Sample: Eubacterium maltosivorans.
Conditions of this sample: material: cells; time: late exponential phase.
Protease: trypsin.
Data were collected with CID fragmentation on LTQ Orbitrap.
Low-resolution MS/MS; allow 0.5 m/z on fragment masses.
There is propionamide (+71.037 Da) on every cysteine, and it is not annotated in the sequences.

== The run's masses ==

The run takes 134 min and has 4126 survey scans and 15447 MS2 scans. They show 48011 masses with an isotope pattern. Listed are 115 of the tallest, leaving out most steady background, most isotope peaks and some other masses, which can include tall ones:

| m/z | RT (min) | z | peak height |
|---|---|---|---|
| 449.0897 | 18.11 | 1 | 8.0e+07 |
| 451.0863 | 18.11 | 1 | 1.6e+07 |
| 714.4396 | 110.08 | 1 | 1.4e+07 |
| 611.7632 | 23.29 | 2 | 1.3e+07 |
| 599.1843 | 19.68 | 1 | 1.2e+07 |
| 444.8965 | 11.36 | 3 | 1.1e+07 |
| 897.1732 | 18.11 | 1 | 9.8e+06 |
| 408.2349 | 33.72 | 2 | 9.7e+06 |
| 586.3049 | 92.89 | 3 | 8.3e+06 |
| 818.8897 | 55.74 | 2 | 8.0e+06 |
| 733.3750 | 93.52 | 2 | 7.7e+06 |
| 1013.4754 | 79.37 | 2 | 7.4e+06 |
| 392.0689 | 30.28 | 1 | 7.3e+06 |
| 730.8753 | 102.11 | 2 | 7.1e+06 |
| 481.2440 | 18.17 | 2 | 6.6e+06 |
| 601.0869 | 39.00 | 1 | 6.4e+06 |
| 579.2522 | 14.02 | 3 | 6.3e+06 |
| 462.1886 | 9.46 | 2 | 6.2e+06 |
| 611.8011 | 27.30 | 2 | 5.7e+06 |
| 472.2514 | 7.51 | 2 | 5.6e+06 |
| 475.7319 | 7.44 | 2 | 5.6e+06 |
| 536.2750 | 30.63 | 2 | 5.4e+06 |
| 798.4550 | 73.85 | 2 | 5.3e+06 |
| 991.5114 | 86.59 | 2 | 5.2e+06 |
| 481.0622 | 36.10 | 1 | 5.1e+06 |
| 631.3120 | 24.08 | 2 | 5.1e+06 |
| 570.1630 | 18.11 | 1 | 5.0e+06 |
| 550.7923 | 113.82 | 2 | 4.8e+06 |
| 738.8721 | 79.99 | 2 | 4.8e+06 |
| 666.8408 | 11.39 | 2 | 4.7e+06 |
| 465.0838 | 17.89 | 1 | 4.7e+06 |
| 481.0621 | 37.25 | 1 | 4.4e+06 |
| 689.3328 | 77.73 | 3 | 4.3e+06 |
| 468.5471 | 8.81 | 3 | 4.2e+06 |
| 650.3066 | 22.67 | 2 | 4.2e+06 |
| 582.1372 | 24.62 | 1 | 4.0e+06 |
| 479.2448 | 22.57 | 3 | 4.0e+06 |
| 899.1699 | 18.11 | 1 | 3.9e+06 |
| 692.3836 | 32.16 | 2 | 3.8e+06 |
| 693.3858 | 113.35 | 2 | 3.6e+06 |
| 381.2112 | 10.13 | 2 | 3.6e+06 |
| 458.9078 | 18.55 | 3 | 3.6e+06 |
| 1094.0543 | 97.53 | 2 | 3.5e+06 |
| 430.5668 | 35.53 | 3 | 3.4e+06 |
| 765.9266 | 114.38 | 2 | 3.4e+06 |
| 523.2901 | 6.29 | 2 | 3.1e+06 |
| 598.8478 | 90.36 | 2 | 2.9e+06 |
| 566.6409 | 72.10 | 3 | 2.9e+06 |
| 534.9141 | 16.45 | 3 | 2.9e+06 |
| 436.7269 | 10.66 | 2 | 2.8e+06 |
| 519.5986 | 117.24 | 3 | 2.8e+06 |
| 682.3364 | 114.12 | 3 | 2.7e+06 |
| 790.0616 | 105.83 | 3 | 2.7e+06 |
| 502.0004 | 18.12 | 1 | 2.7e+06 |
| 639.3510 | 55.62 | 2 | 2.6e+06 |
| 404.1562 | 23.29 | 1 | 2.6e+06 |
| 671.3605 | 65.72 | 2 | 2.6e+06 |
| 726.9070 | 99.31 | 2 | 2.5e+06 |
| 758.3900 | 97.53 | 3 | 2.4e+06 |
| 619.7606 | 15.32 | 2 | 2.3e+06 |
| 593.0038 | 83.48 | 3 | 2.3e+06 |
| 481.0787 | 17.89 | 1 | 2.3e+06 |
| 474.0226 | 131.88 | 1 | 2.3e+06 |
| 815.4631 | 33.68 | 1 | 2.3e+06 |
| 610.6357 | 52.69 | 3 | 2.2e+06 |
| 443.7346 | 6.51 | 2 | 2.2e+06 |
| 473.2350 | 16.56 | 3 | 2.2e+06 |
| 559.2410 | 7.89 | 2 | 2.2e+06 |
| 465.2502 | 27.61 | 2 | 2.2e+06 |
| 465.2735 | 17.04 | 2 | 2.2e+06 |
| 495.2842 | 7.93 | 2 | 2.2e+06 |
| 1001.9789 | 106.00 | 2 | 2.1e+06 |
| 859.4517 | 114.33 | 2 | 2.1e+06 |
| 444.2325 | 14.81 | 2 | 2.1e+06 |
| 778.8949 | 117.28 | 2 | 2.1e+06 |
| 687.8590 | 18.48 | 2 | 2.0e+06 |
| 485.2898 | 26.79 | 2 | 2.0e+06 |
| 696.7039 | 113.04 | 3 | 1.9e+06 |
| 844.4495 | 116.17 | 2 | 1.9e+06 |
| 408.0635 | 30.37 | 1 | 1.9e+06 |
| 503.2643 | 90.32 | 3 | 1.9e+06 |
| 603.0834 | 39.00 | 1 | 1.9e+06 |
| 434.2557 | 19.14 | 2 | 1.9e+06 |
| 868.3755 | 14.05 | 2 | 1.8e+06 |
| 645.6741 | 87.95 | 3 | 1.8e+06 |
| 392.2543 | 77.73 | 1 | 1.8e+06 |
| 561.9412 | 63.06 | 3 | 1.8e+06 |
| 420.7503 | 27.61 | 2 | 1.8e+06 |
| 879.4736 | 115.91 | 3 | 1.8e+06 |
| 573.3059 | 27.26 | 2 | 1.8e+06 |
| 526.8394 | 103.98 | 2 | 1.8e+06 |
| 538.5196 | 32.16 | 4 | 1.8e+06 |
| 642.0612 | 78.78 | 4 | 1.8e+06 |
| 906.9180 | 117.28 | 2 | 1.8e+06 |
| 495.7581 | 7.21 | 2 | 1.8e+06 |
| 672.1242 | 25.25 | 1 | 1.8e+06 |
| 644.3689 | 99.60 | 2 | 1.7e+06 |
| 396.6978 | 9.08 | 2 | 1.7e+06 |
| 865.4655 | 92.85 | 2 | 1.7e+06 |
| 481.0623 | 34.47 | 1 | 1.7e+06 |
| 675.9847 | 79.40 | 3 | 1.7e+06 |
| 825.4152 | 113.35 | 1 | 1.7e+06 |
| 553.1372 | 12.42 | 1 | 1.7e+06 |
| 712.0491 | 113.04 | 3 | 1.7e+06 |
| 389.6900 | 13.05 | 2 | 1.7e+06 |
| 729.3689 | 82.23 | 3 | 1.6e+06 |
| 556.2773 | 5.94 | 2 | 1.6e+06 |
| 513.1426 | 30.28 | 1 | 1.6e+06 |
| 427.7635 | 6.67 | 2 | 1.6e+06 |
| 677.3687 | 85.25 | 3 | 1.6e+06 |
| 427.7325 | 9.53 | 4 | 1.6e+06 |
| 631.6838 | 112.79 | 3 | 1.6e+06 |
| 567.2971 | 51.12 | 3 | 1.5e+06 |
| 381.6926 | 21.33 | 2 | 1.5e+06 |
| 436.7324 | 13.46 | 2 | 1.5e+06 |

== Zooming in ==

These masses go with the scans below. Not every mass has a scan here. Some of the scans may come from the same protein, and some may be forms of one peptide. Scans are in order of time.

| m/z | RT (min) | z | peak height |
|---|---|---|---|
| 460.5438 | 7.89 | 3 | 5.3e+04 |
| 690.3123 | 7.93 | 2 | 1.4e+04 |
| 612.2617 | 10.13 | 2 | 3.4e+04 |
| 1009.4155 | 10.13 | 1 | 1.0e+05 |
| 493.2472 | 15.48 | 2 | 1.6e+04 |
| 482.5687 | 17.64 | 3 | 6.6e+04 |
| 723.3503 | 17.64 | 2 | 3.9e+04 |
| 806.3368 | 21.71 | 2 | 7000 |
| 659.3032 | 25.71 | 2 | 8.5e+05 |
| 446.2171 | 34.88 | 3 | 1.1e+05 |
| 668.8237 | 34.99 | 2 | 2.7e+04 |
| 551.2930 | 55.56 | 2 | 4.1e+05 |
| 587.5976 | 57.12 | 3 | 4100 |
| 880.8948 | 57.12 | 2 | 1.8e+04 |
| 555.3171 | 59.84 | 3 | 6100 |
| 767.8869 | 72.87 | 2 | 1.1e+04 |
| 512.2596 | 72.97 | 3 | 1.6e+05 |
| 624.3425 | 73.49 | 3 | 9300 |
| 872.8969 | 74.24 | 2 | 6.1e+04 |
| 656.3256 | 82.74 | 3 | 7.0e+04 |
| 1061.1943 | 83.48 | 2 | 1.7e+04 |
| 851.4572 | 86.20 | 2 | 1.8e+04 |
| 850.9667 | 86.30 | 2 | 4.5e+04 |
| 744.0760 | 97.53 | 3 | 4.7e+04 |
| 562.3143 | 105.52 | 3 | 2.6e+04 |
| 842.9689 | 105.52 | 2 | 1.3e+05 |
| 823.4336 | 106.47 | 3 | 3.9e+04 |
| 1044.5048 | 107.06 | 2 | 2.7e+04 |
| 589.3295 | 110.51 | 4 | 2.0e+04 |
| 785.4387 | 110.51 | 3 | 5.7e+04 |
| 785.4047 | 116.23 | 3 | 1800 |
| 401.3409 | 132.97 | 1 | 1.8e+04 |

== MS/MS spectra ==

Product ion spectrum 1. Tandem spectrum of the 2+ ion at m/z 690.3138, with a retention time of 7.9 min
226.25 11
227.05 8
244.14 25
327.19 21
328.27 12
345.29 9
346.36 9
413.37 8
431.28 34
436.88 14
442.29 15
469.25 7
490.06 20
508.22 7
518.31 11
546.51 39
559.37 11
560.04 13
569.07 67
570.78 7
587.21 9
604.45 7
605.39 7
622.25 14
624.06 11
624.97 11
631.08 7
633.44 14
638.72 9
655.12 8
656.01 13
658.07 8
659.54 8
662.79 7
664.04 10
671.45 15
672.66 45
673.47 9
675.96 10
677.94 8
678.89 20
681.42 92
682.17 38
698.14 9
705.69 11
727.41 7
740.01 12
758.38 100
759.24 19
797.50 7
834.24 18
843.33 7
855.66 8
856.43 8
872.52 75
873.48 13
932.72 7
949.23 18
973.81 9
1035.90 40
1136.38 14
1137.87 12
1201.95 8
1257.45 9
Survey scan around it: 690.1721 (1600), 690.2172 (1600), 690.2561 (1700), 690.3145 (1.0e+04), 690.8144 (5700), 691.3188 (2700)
Best match: NETYNPDDGAKR
Match probability: 99%
Annotated peaks:
y4: 431.28
y5: 546.51
y7: 758.38
y8: 872.52
y8 2+: 436.88
y9 2+: 518.31
y10: 1136.38
y10 2+: 569.07
y11 2+: 633.44
b2: 244.14
b3: 345.29
b4: 508.22
b5: 622.25
b7: 834.24
b8: 949.23
y4-H2O: 413.37
b2-H2O: 226.25
b3-H2O: 327.19
b4-H2O: 490.06
b5-H2O: 604.45
b5-NH3: 605.39
prec-H2O 2+: 681.42
prec-NH3 2+: 682.17
y7 isotope: 759.24
y8 isotope: 873.48

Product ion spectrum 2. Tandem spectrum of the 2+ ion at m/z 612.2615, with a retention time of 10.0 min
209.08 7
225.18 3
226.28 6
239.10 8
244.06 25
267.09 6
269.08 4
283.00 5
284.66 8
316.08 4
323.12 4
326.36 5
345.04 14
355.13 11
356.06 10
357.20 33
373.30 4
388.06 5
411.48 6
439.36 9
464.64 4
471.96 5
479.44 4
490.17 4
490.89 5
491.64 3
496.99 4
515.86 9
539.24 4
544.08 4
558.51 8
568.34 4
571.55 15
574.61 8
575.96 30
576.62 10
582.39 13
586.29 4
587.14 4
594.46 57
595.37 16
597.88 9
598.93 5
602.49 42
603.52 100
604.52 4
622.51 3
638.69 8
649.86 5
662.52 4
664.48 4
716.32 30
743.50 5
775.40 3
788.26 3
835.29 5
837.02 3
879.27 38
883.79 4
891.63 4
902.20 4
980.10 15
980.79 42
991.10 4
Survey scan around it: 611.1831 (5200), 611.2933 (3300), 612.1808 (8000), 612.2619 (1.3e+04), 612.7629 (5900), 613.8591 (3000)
Against scan 1, the neutral mass is about 156.10 Da lighter. Recurring here: scan 1's b2 and b3. Moved by the same mass: scan 1's y7 to 602.49 (y6 here), y8 to 716.32 (y7 here).
Best match: NETYNPDDGAK
Match probability: 50%
Alternative assignments: another sequence or form (confidence 50%)
Annotated peaks:
y6: 602.49
y7: 716.32
y8: 879.27
y9: 980.79
b2: 244.06
b3: 345.04
b4-H2O: 490.17
prec-H2O 2+: 603.52

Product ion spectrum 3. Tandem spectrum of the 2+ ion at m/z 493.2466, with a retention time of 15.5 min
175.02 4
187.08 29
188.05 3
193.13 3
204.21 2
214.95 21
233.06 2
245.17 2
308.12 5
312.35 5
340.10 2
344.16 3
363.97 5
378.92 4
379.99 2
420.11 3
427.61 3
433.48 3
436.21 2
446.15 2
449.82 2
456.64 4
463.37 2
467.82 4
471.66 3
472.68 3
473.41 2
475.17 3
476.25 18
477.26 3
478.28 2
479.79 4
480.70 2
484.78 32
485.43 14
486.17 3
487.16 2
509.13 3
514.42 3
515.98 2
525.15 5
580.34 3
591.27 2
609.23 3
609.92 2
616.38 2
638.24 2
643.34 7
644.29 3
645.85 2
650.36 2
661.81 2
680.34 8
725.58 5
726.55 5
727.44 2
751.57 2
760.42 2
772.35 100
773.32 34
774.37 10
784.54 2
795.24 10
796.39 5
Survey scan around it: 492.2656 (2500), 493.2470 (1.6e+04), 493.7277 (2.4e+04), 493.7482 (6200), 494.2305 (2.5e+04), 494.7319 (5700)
Best match: MESLNVHR
Match probability: 90%
Annotated peaks:
y1: 175.02
y2: 312.35
a2: 233.06

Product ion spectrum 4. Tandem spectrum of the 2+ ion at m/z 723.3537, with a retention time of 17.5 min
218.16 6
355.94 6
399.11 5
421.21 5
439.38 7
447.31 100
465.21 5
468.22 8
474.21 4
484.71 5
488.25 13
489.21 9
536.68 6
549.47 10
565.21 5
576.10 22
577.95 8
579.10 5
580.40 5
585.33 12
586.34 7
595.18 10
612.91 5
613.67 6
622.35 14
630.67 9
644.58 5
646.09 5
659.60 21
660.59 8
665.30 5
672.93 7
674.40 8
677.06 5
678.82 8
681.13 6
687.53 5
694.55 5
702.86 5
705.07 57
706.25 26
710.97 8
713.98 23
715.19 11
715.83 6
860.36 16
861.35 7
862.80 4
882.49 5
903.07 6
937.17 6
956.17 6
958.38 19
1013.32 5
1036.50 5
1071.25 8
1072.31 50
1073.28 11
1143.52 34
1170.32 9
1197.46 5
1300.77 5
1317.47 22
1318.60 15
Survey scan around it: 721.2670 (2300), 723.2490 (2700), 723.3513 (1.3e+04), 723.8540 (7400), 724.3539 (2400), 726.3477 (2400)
Best match: KCAPDEAGDIVEK
Match probability: 99%
Annotated peaks:
y4: 488.25
y8: 860.36
y10: 1072.31
y11: 1143.52
y12: 1317.47
y12 2+: 659.60
b9: 958.38
b10: 1071.25
b11: 1170.32
y5-H2O: 585.33
y8 isotope: 861.35
y10 isotope: 1073.28
y12 isotope: 1318.60

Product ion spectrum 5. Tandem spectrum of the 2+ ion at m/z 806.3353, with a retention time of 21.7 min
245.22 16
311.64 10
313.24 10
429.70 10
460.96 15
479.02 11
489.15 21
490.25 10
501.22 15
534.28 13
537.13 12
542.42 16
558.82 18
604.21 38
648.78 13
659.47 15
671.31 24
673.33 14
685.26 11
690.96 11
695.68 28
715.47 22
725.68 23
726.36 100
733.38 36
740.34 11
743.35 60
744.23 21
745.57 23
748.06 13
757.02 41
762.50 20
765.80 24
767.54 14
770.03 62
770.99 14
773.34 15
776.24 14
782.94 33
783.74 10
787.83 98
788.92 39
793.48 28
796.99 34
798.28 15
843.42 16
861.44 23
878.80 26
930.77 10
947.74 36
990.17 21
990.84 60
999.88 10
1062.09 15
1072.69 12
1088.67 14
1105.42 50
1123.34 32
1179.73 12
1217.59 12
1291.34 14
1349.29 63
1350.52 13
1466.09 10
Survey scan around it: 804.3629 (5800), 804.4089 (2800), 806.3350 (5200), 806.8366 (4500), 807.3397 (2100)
Best match: VYDEDEQEDDNLK
Match probability: 99%
Annotated peaks:
y5: 604.21
y6: 733.38
y7: 861.44
y9: 1105.42
y11: 1349.29
y12 2+: 757.02
b9: 1123.34
y7-H2O: 843.42
b2-H2O: 245.22
y4 or b4-H2O: 489.15
y8 or b8-H2O: 990.17
prec-H2O 2+: 796.99

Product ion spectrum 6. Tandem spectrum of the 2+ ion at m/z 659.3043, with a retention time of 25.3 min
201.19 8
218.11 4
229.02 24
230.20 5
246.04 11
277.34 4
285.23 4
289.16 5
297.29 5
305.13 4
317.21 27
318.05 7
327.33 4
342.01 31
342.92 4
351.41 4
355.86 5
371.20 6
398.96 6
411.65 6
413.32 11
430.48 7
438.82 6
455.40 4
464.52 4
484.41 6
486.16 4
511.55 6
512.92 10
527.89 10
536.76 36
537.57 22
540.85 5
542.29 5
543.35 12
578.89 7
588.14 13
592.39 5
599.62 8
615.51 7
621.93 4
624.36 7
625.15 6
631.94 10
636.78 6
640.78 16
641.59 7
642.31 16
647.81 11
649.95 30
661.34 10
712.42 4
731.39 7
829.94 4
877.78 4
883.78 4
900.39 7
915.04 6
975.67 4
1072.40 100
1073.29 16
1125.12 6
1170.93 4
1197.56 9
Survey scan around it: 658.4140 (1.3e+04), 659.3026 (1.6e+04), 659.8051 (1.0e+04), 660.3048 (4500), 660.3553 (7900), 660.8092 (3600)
Best match: CAPDEAGDIVEK
Match probability: 30%
Alternative assignments: another sequence or form (confidence 70%)
Annotated peaks:
y7: 731.39
y10: 1072.40
y10 2+: 536.76
b2: 246.04
y6-H2O: 642.31
y10-H2O 2+: 527.89
b2-NH3: 229.02
a2: 218.11
prec-H2O 2+: 649.95
y10 isotope: 1073.29

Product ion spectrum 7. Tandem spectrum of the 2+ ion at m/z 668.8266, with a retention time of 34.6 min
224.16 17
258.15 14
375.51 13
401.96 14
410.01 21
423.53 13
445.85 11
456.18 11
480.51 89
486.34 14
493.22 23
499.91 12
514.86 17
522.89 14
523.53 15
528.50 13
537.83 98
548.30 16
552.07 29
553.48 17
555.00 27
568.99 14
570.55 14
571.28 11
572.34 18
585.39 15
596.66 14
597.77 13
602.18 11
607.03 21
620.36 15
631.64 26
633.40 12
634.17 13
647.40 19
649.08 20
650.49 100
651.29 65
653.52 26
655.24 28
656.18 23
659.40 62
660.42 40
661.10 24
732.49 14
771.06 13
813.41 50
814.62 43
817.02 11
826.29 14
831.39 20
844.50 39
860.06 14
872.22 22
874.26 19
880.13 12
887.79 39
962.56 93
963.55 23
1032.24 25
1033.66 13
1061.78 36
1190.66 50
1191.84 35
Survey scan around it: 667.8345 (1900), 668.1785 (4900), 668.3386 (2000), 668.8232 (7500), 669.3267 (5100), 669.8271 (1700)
Best match: FDDDRIAEVEK
Match probability: 98%
Annotated peaks:
y3: 375.51
y7: 844.50
y8 2+: 480.51
y9 2+: 537.83
b4: 493.22
b8: 962.56
b9: 1061.78
b10: 1190.66
y4-H2O: 486.34
prec-H2O 2+: 659.40
b8 isotope: 963.55
b10 isotope: 1191.84

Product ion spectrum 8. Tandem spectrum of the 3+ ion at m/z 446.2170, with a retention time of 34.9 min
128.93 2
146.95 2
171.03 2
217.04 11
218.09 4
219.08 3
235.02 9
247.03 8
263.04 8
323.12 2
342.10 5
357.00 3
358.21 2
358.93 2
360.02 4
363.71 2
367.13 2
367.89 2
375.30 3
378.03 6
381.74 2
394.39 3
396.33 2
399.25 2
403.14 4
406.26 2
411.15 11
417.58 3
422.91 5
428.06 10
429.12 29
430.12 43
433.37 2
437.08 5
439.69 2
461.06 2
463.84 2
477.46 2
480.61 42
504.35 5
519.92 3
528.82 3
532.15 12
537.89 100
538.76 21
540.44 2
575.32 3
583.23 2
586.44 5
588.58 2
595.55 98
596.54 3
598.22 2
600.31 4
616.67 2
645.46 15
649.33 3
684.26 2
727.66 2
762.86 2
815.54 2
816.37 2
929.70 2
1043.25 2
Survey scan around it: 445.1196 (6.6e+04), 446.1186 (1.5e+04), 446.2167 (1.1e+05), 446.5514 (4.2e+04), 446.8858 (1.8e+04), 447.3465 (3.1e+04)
The same neutral mass as scan 7, at another charge and at about the same time. The peaks in common include that scan's y3, y8 2+ and y9 2+.
Best match: FDDDRIAEVEK
Match probability: 99%
Annotated peaks:
y3: 375.30
y4: 504.35
y5: 575.32
y7 2+: 422.91
y8 2+: 480.61
y9 2+: 537.89
b2: 263.04
b3: 378.03
b4 2+: 247.03
b5: 649.33
b3-H2O: 360.02
a2: 235.02
y10 2+ or b10 2+: 595.55

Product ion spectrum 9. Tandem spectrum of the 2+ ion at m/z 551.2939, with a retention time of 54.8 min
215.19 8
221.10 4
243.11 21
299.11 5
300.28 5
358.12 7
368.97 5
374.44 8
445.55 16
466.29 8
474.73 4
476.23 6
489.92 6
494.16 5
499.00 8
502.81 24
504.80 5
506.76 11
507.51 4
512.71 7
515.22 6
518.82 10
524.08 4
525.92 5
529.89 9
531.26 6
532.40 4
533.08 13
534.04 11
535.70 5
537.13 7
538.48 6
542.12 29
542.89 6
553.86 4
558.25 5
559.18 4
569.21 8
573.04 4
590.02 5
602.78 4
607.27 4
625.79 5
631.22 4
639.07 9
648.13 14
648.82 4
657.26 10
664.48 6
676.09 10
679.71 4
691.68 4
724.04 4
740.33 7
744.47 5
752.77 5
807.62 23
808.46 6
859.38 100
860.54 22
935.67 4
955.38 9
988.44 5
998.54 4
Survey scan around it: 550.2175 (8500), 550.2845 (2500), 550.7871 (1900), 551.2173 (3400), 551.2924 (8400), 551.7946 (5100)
Best match: IEDDALANLK
Match probability: 99%
Annotated peaks:
y5: 558.25
y7: 744.47
y8: 859.38
y9: 988.44
b2: 243.11
b3: 358.12
b6: 657.26
b9: 955.38
a2: 215.19
prec-H2O 2+: 542.12
y8 isotope: 860.54

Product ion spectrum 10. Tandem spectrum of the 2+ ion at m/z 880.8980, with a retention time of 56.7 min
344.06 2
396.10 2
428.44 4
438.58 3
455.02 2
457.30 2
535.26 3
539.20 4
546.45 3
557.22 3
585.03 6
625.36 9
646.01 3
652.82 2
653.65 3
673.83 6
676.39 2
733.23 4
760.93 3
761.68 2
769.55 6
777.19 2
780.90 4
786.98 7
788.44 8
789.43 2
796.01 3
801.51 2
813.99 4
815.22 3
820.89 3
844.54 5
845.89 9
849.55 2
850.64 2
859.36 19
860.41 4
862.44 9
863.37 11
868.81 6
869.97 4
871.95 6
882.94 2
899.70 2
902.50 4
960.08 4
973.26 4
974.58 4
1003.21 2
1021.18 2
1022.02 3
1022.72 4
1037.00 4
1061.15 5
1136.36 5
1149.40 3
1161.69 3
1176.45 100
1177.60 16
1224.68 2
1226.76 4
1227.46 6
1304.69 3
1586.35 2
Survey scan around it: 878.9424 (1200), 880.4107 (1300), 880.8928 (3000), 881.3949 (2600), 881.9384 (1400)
Best match: LDDLQPGYAYSTM(ox)DR
Match probability: 99%
Annotated peaks:
y5: 625.36
y6: 788.44
y7: 859.36
y10: 1176.45
y11: 1304.69
b3: 344.06
b4: 457.30
b8: 902.50
b9: 973.26
b10: 1136.36
a5: 557.22
prec-H2O 2+: 871.95
y6 isotope: 789.43
y7 isotope: 860.41
y10 isotope: 1177.60

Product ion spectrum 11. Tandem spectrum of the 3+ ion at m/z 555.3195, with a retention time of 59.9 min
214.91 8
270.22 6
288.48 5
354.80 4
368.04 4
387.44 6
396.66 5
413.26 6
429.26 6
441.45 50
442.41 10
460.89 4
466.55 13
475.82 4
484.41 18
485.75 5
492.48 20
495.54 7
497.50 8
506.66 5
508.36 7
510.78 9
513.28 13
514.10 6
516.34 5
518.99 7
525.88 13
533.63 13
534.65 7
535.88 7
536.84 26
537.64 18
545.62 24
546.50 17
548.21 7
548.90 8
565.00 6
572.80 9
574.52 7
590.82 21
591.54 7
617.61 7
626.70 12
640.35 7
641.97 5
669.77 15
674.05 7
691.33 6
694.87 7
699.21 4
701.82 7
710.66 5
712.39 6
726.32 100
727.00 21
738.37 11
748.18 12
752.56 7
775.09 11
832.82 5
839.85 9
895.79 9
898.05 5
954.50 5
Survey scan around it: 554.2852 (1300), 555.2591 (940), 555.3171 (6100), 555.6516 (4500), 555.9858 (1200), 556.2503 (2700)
Best match: LVAEGKEPENIVIRP
Match probability: 99%
Annotated peaks:
y4: 484.41
y11 2+: 626.70
y13 2+: 726.32
b4: 413.26
b11 2+: 590.82
b12 2+: 640.35
b14 2+: 775.09

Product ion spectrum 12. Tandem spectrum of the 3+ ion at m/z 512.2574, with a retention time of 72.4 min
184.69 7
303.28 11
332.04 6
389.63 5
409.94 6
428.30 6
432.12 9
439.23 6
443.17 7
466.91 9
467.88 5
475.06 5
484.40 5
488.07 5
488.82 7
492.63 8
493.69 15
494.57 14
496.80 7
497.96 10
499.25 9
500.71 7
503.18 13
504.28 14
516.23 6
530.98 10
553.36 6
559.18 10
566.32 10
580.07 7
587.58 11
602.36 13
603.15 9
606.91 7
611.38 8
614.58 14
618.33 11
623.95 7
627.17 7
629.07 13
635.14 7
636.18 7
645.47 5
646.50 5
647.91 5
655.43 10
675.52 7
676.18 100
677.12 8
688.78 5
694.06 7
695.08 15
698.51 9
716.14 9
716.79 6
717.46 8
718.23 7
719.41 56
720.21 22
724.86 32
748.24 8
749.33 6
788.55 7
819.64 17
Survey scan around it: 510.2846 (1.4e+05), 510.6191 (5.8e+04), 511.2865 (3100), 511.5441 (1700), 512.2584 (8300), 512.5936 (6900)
Best match: PSFGDPFAANVERK
Match probability: 99%
Annotated peaks:
y2: 303.28
y3: 432.12
y5: 645.47
y6: 716.14
y9 2+: 516.23
y11 2+: 602.36
y12 2+: 676.18
y13 2+: 719.41
b3: 332.04
b5: 504.28
b7: 748.24
b10 2+: 503.18
b13 2+: 695.08
b10-H2O 2+: 493.69

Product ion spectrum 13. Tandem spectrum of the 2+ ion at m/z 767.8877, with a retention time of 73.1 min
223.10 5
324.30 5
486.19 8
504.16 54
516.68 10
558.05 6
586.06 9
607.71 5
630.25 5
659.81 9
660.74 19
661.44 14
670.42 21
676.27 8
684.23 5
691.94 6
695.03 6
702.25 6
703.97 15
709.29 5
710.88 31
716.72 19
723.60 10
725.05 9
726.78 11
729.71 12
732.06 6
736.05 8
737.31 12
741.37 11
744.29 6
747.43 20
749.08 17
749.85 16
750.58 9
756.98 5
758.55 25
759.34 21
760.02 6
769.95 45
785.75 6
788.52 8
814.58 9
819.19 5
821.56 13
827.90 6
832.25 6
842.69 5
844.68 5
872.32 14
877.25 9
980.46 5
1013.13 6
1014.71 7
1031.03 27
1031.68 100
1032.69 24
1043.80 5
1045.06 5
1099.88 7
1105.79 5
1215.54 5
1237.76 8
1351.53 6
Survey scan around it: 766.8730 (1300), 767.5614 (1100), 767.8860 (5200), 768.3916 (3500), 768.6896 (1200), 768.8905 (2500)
Best match: PSFGDPFAANVERK
Match probability: 90%
Annotated peaks:
y6: 716.72
y9: 1031.68
y9 2+: 516.68
b5: 504.16
y9-NH3: 1014.71
b5-H2O: 486.19
b12-NH3: 1215.54
y9 isotope: 1032.69

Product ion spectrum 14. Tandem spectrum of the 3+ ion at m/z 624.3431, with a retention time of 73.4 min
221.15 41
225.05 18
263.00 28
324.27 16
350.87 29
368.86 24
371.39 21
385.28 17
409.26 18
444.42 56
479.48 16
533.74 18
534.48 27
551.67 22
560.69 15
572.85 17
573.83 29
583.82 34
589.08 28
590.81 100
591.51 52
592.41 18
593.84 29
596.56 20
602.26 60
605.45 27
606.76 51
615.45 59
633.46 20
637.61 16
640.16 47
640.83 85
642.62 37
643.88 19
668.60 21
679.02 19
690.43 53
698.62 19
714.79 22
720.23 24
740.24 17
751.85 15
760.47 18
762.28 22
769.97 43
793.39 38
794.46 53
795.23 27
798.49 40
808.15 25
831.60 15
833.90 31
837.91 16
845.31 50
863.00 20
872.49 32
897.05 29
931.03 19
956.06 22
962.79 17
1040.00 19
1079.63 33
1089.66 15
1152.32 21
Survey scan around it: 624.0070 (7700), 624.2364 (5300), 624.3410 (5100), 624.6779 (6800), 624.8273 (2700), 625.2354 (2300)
Best match: LAAEKPVNIMLVGDSGAGK via the M+1 peak
Match probability: 99%
Annotated peaks:
y8: 690.43
y16 2+: 808.15
b4: 385.28
b11 2+: 590.81
b12 2+: 640.83
b15 2+: 769.97
b16 2+: 798.49
b17 2+: 833.90
b10 2+ or y6: 534.48

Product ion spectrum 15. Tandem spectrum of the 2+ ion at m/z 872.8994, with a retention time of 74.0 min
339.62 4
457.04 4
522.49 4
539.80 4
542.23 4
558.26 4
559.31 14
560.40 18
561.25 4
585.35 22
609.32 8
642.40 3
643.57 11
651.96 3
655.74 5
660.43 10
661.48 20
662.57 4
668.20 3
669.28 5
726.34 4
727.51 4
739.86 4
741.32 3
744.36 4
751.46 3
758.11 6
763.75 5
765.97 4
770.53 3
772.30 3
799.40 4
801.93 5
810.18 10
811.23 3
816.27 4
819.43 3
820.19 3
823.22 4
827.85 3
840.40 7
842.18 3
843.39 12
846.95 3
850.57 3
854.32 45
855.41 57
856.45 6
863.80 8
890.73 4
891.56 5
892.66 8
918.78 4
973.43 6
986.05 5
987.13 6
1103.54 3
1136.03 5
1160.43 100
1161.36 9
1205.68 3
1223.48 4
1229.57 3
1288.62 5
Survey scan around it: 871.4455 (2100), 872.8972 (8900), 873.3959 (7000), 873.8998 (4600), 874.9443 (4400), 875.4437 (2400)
Relative to scan 10, the neutral mass is about 16.00 Da lighter. Shared peaks include that scan's b9. Moved by the same mass: that scan's y5 to 609.32, y6 to 772.30, y7 to 843.39, y10 to 1160.43, y11 to 1288.62.
Best match: LDDLQPGYAYSTMDR
Match probability: 98%
Annotated peaks:
y5: 609.32
y6: 772.30
y7: 843.39
y10: 1160.43
y11: 1288.62
b5: 585.35
b9: 973.43
b11: 1223.48
prec-H2O 2+: 863.80
y10 isotope: 1161.36

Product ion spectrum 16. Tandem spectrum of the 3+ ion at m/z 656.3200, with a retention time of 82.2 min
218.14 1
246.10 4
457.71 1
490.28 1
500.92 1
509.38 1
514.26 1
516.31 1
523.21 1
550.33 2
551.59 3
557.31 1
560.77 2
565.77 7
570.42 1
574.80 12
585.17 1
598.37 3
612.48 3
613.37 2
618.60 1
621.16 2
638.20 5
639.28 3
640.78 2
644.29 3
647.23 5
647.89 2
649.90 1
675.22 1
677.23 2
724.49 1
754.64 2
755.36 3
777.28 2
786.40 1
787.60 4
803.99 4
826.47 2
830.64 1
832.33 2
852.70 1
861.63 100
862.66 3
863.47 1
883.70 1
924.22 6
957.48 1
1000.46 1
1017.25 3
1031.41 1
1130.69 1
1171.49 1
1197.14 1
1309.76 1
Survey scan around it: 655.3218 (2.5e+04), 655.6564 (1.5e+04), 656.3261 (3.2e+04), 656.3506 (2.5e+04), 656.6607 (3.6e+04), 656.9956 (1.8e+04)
Best match: CAPDEAGDIVEKAAHLTR
Match probability: 25%
Alternative assignments: another sequence or form (confidence 75%)
Annotated peaks:
y14 2+: 755.36
y16 2+: 861.63
y16 3+: 574.80
b2: 246.10
y15-H2O 2+: 803.99

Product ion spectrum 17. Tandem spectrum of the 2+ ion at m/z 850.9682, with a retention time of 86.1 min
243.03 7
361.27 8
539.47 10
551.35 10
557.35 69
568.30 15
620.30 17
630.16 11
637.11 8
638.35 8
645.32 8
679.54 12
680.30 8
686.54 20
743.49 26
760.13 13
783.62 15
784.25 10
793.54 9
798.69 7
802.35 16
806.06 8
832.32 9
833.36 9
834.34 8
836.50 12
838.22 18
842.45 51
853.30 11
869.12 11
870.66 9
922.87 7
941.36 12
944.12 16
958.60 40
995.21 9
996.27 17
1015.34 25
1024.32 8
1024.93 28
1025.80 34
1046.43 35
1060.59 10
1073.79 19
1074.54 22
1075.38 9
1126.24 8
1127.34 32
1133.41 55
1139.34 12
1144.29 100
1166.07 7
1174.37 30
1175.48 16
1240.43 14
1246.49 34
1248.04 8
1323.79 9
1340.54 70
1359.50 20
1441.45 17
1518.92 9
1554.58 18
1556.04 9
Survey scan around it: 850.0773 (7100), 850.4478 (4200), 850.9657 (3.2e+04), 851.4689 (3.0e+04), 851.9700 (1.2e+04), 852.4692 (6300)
Best match: NAGVLLSGM(ox)VGEPVTIK
Match probability: 99%
Annotated peaks:
y3: 361.27
y5: 557.35
y7: 743.49
y10: 1046.43
y11: 1133.41
y12: 1246.49
y13: 1359.50
b6: 568.30
b10: 958.60
b11: 1015.34
b12: 1144.29
b14: 1340.54
b15: 1441.45
b16: 1554.58
b6-NH3: 551.35
b7-H2O: 637.11
b7-NH3: 638.35
b10-NH3: 941.36
b12-NH3: 1127.34

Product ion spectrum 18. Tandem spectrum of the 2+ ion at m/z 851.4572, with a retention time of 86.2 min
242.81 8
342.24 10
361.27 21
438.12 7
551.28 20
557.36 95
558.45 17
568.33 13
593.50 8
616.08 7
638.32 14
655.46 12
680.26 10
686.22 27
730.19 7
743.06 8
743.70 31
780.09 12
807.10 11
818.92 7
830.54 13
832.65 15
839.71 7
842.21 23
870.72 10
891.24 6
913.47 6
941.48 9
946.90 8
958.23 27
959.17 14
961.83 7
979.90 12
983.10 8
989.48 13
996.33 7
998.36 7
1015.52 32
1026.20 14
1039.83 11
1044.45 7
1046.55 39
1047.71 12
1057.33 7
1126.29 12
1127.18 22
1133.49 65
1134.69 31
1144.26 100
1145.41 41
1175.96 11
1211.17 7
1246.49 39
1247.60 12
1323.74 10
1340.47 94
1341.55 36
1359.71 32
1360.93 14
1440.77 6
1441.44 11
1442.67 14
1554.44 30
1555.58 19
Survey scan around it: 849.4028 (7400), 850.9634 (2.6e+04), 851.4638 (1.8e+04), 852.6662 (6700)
Best match: NAGVLLSGM(ox)VGEPVTIK via the M+1 peak
Match probability: 90%
Annotated peaks:
y3: 361.27
y5: 557.36
y6: 686.22
y7: 743.06
y9: 989.48
y10: 1046.55
y11: 1133.49
y12: 1246.49
y13: 1359.71
y13 2+: 680.26
y14 2+: 730.19
b3: 242.81
b4: 342.24
b6: 568.33
b7: 655.46
b10: 958.23
b11: 1015.52
b12: 1144.26
b14: 1340.47
b15: 1441.44
b16: 1554.44
y14-H2O: 1440.77
b5-NH3: 438.12
b6-NH3: 551.28
b7-NH3: 638.32
b10-NH3: 941.48
b11-NH3: 998.36
b12-H2O: 1126.29
y5 isotope: 558.45
b10 isotope: 959.17
y10 isotope: 1047.71
y11 isotope: 1134.69
b12 isotope: 1145.41
y12 isotope: 1247.60
b14 isotope: 1341.55
b16 isotope: 1555.58

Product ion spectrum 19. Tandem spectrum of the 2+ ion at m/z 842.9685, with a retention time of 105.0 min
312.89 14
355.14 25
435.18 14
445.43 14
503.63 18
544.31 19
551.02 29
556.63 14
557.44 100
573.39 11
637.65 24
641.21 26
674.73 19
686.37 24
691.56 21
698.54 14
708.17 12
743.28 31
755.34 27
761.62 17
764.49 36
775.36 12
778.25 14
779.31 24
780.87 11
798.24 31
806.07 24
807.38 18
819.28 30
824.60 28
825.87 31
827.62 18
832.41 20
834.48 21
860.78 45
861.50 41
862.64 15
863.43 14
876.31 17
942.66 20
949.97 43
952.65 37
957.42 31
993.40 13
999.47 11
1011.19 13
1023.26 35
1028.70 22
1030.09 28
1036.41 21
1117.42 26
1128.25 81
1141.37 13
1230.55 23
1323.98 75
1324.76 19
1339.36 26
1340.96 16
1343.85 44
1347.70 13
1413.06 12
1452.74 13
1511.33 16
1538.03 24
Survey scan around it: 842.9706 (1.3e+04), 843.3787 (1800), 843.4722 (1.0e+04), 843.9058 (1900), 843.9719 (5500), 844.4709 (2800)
Compared with scan 17, the neutral mass is about 16.00 Da lighter. Recurring here: scan 17's y5 and y7. Moved by the same mass: scan 17's b11 to 999.47, b12 to 1128.25, y11 to 1117.42, y12 to 1230.55, y13 to 1343.85.
Best match: NAGVLLSGMVGEPVTIK
Match probability: 99%
Annotated peaks:
y5: 557.44
y6: 686.37
y7: 743.28
y11: 1117.42
y12: 1230.55
y13: 1343.85
b11: 999.47
b12: 1128.25

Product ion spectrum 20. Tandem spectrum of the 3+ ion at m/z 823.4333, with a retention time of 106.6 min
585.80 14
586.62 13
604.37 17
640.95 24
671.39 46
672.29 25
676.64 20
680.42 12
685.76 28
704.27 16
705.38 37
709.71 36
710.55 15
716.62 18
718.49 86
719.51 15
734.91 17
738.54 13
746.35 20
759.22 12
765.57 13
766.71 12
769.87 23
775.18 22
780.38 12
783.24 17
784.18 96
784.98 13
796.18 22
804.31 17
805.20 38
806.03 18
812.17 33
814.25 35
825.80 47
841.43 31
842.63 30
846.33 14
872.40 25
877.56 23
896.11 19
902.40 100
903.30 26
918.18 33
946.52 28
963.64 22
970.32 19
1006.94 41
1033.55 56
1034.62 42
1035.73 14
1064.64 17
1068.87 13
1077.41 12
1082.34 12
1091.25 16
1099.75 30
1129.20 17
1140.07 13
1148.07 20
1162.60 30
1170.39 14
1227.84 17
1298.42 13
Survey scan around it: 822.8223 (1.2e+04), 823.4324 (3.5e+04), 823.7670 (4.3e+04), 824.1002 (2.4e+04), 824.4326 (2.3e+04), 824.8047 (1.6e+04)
Best match: VLEDIRDEEKAHMGELTTLLR
Match probability: 99%
Annotated peaks:
y6: 716.62
y8: 902.40
y9: 1033.55
y10 2+: 585.80
y12 2+: 685.76
y14 2+: 814.25
y17 2+: 1006.94
y17 3+: 671.39
b7: 841.43
b8: 970.32
b12 2+: 718.49
b13 2+: 784.18
b14 2+: 812.17
b19 2+: 1091.25
y8 isotope: 903.30

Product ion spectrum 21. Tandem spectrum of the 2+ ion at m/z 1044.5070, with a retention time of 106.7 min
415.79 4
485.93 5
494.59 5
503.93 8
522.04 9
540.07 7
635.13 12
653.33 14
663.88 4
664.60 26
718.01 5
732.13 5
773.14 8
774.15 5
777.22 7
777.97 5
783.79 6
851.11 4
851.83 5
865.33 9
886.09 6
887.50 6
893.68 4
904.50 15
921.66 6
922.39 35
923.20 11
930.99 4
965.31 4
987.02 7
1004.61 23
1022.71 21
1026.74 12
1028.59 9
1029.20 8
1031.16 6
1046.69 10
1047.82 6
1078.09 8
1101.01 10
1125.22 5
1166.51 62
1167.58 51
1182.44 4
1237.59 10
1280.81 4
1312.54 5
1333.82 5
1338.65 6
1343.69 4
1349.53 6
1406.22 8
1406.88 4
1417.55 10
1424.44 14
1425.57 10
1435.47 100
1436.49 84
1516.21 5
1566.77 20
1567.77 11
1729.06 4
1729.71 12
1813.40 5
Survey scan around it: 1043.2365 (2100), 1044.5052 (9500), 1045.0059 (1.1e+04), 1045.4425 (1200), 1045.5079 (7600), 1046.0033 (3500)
Best match: SAISYMPTAPYELPYEGAK
Match probability: 99%
Annotated peaks:
y7: 777.22
y10: 1166.51
y11: 1237.59
y12: 1338.65
y13: 1435.47
y14: 1566.77
y14 2+: 783.79
y15: 1729.71
y15 2+: 865.33
b5: 522.04
b6: 653.33
b9: 922.39
b11: 1182.44
b13: 1424.44
y13-H2O: 1417.55
b6-H2O: 635.13
b7-H2O: 732.13
b9-H2O: 904.50
b9 isotope: 923.20
y10 isotope: 1167.58
b13 isotope: 1425.57
y13 isotope: 1436.49
y14 isotope: 1567.77

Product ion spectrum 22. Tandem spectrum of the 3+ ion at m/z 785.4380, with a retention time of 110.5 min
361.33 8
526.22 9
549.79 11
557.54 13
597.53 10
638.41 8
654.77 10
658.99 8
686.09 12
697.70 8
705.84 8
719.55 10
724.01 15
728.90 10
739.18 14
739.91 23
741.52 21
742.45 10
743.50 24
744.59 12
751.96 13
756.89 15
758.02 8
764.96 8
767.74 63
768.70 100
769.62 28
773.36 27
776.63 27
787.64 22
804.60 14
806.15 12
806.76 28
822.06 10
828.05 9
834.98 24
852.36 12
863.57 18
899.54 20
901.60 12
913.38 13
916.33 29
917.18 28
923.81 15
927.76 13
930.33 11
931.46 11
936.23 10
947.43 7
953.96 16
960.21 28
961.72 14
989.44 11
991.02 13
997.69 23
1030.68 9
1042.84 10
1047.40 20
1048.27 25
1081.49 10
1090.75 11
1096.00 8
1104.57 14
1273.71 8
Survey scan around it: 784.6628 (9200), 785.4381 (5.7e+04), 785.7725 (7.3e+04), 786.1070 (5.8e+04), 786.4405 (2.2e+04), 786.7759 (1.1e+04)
Against scan 17, this peptide measures about 653.37 Da heavier. Recurring here: that scan's y3, y5 and y7.
Best match: IAEVEKNAGVLLSGMVGEPVTIK
Match probability: 90%
Annotated peaks:
y3: 361.33
y5: 557.54
y7: 743.50
y10: 1030.68
b15 2+: 756.89
b16 2+: 806.76
b17 2+: 834.98
b18 2+: 899.54
b20 2+: 997.69
b21 2+: 1048.27
b22 2+: 1104.57
y7 isotope: 744.59

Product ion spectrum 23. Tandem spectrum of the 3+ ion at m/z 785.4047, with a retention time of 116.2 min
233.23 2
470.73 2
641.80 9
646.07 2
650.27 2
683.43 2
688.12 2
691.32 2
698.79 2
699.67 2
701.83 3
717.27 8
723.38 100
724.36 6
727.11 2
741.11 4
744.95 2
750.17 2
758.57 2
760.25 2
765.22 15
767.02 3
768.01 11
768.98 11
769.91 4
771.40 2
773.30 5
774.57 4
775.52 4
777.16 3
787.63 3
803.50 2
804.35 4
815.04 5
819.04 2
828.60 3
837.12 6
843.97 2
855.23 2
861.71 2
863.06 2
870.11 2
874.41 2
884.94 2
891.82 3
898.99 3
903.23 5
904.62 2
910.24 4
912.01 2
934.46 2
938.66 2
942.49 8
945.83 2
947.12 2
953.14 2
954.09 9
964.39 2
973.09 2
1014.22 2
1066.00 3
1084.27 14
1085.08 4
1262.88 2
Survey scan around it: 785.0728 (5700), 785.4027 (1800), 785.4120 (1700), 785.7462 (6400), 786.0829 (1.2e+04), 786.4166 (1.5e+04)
Best match: unknown

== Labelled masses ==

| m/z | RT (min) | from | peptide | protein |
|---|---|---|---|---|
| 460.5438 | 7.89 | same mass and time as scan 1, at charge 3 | NETYNPDDGAKR | Phosphoenolpyruvate carboxykinase (A0A4V1GMD0) |
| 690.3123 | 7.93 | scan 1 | NETYNPDDGAKR | Phosphoenolpyruvate carboxykinase (A0A4V1GMD0) |
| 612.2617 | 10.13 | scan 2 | NETYNPDDGAK (uncertain) | Phosphoenolpyruvate carboxykinase (A0A4V1GMD0), if the peptide is right |
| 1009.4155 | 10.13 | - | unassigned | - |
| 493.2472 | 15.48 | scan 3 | MESLNVHR | Phosphoenolpyruvate carboxykinase (A0A4V1GMD0) |
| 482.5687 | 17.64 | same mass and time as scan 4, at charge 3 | KCAPDEAGDIVEK | Uncharacterized protein (A0A4P9C3F6) |
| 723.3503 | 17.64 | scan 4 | KCAPDEAGDIVEK | Uncharacterized protein (A0A4P9C3F6) |
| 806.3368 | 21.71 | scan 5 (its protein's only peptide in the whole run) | VYDEDEQEDDNLK | der (rests on one peptide) |
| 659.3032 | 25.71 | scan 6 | CAPDEAGDIVEK (only a guess) | Uncharacterized protein (A0A4P9C3F6), if the peptide is right |
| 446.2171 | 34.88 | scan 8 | FDDDRIAEVEK | Uncharacterized protein (A0A4P9C3F6) |
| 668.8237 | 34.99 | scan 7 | FDDDRIAEVEK | Uncharacterized protein (A0A4P9C3F6) |
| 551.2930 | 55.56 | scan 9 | IEDDALANLK | Acyl carrier protein (A0A4P9C3Z9) |
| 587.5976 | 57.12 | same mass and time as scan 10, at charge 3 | LDDLQPGYAYSTM(ox)DR | Phosphoenolpyruvate carboxykinase (A0A4V1GMD0) |
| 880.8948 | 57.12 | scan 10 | LDDLQPGYAYSTM(ox)DR | Phosphoenolpyruvate carboxykinase (A0A4V1GMD0) |
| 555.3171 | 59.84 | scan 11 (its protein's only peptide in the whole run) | LVAEGKEPENIVIRP | GyaR protein (A0A4P9C3D0) (rests on one peptide) |
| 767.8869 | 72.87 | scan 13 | PSFGDPFAANVERK | Ubiquinone biosynthesis protein COQ7 (A0A4V1GM44) |
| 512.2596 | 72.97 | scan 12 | PSFGDPFAANVERK | Ubiquinone biosynthesis protein COQ7 (A0A4V1GM44) |
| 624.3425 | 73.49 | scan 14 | LAAEKPVNIMLVGDSGAGK via the M+1 peak | Phosphoenolpyruvate carboxykinase (A0A4V1GMD0) |
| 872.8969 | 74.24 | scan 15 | LDDLQPGYAYSTMDR | Phosphoenolpyruvate carboxykinase (A0A4V1GMD0) |
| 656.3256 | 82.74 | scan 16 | CAPDEAGDIVEKAAHLTR (only a guess) | Uncharacterized protein (A0A4P9C3F6), if the peptide is right |
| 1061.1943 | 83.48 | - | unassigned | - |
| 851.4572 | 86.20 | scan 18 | NAGVLLSGM(ox)VGEPVTIK via the M+1 peak | Uncharacterized protein (A0A4P9C3F6) |
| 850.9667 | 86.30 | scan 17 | NAGVLLSGM(ox)VGEPVTIK | Uncharacterized protein (A0A4P9C3F6) |
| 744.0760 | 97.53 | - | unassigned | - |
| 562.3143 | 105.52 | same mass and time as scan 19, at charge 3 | NAGVLLSGMVGEPVTIK | Uncharacterized protein (A0A4P9C3F6) |
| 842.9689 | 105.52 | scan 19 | NAGVLLSGMVGEPVTIK | Uncharacterized protein (A0A4P9C3F6) |
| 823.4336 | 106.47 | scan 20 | VLEDIRDEEKAHMGELTTLLR | Ubiquinone biosynthesis protein COQ7 (A0A4V1GM44) |
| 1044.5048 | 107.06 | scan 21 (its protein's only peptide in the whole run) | SAISYMPTAPYELPYEGAK | Competence protein TfoX (A0A4P9CEV3) (rests on one peptide) |
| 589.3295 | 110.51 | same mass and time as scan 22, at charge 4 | IAEVEKNAGVLLSGMVGEPVTIK | Uncharacterized protein (A0A4P9C3F6) |
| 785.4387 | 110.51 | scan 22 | IAEVEKNAGVLLSGMVGEPVTIK | Uncharacterized protein (A0A4P9C3F6) |
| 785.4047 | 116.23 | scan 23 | unassigned | - |
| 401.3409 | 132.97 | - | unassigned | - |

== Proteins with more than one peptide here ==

- Scans 1, 3, 10, 14 and 15: 4 peptides of Phosphoenolpyruvate carboxykinase (CPZ25_016515, A0A4V1GMD0). These scans cover residues 1-8, 122-133, 363-381 and 430-444 of its 589 residues. Scan 2 may belong here too.
- Scans 4, 7, 8, 17, 18, 19 and 22: 4 peptides of Uncharacterized protein (CPZ25_000625, A0A4P9C3F6). These scans cover residues 431-458 and 551-563 of its 593 residues. Scans 6 and 16 may belong here too.
- Scans 12, 13 and 20: 2 peptides of Ubiquinone biosynthesis protein COQ7 (CPZ25_011890, A0A4V1GM44). These scans cover residues 2-15 and 54-74 of its 121 residues.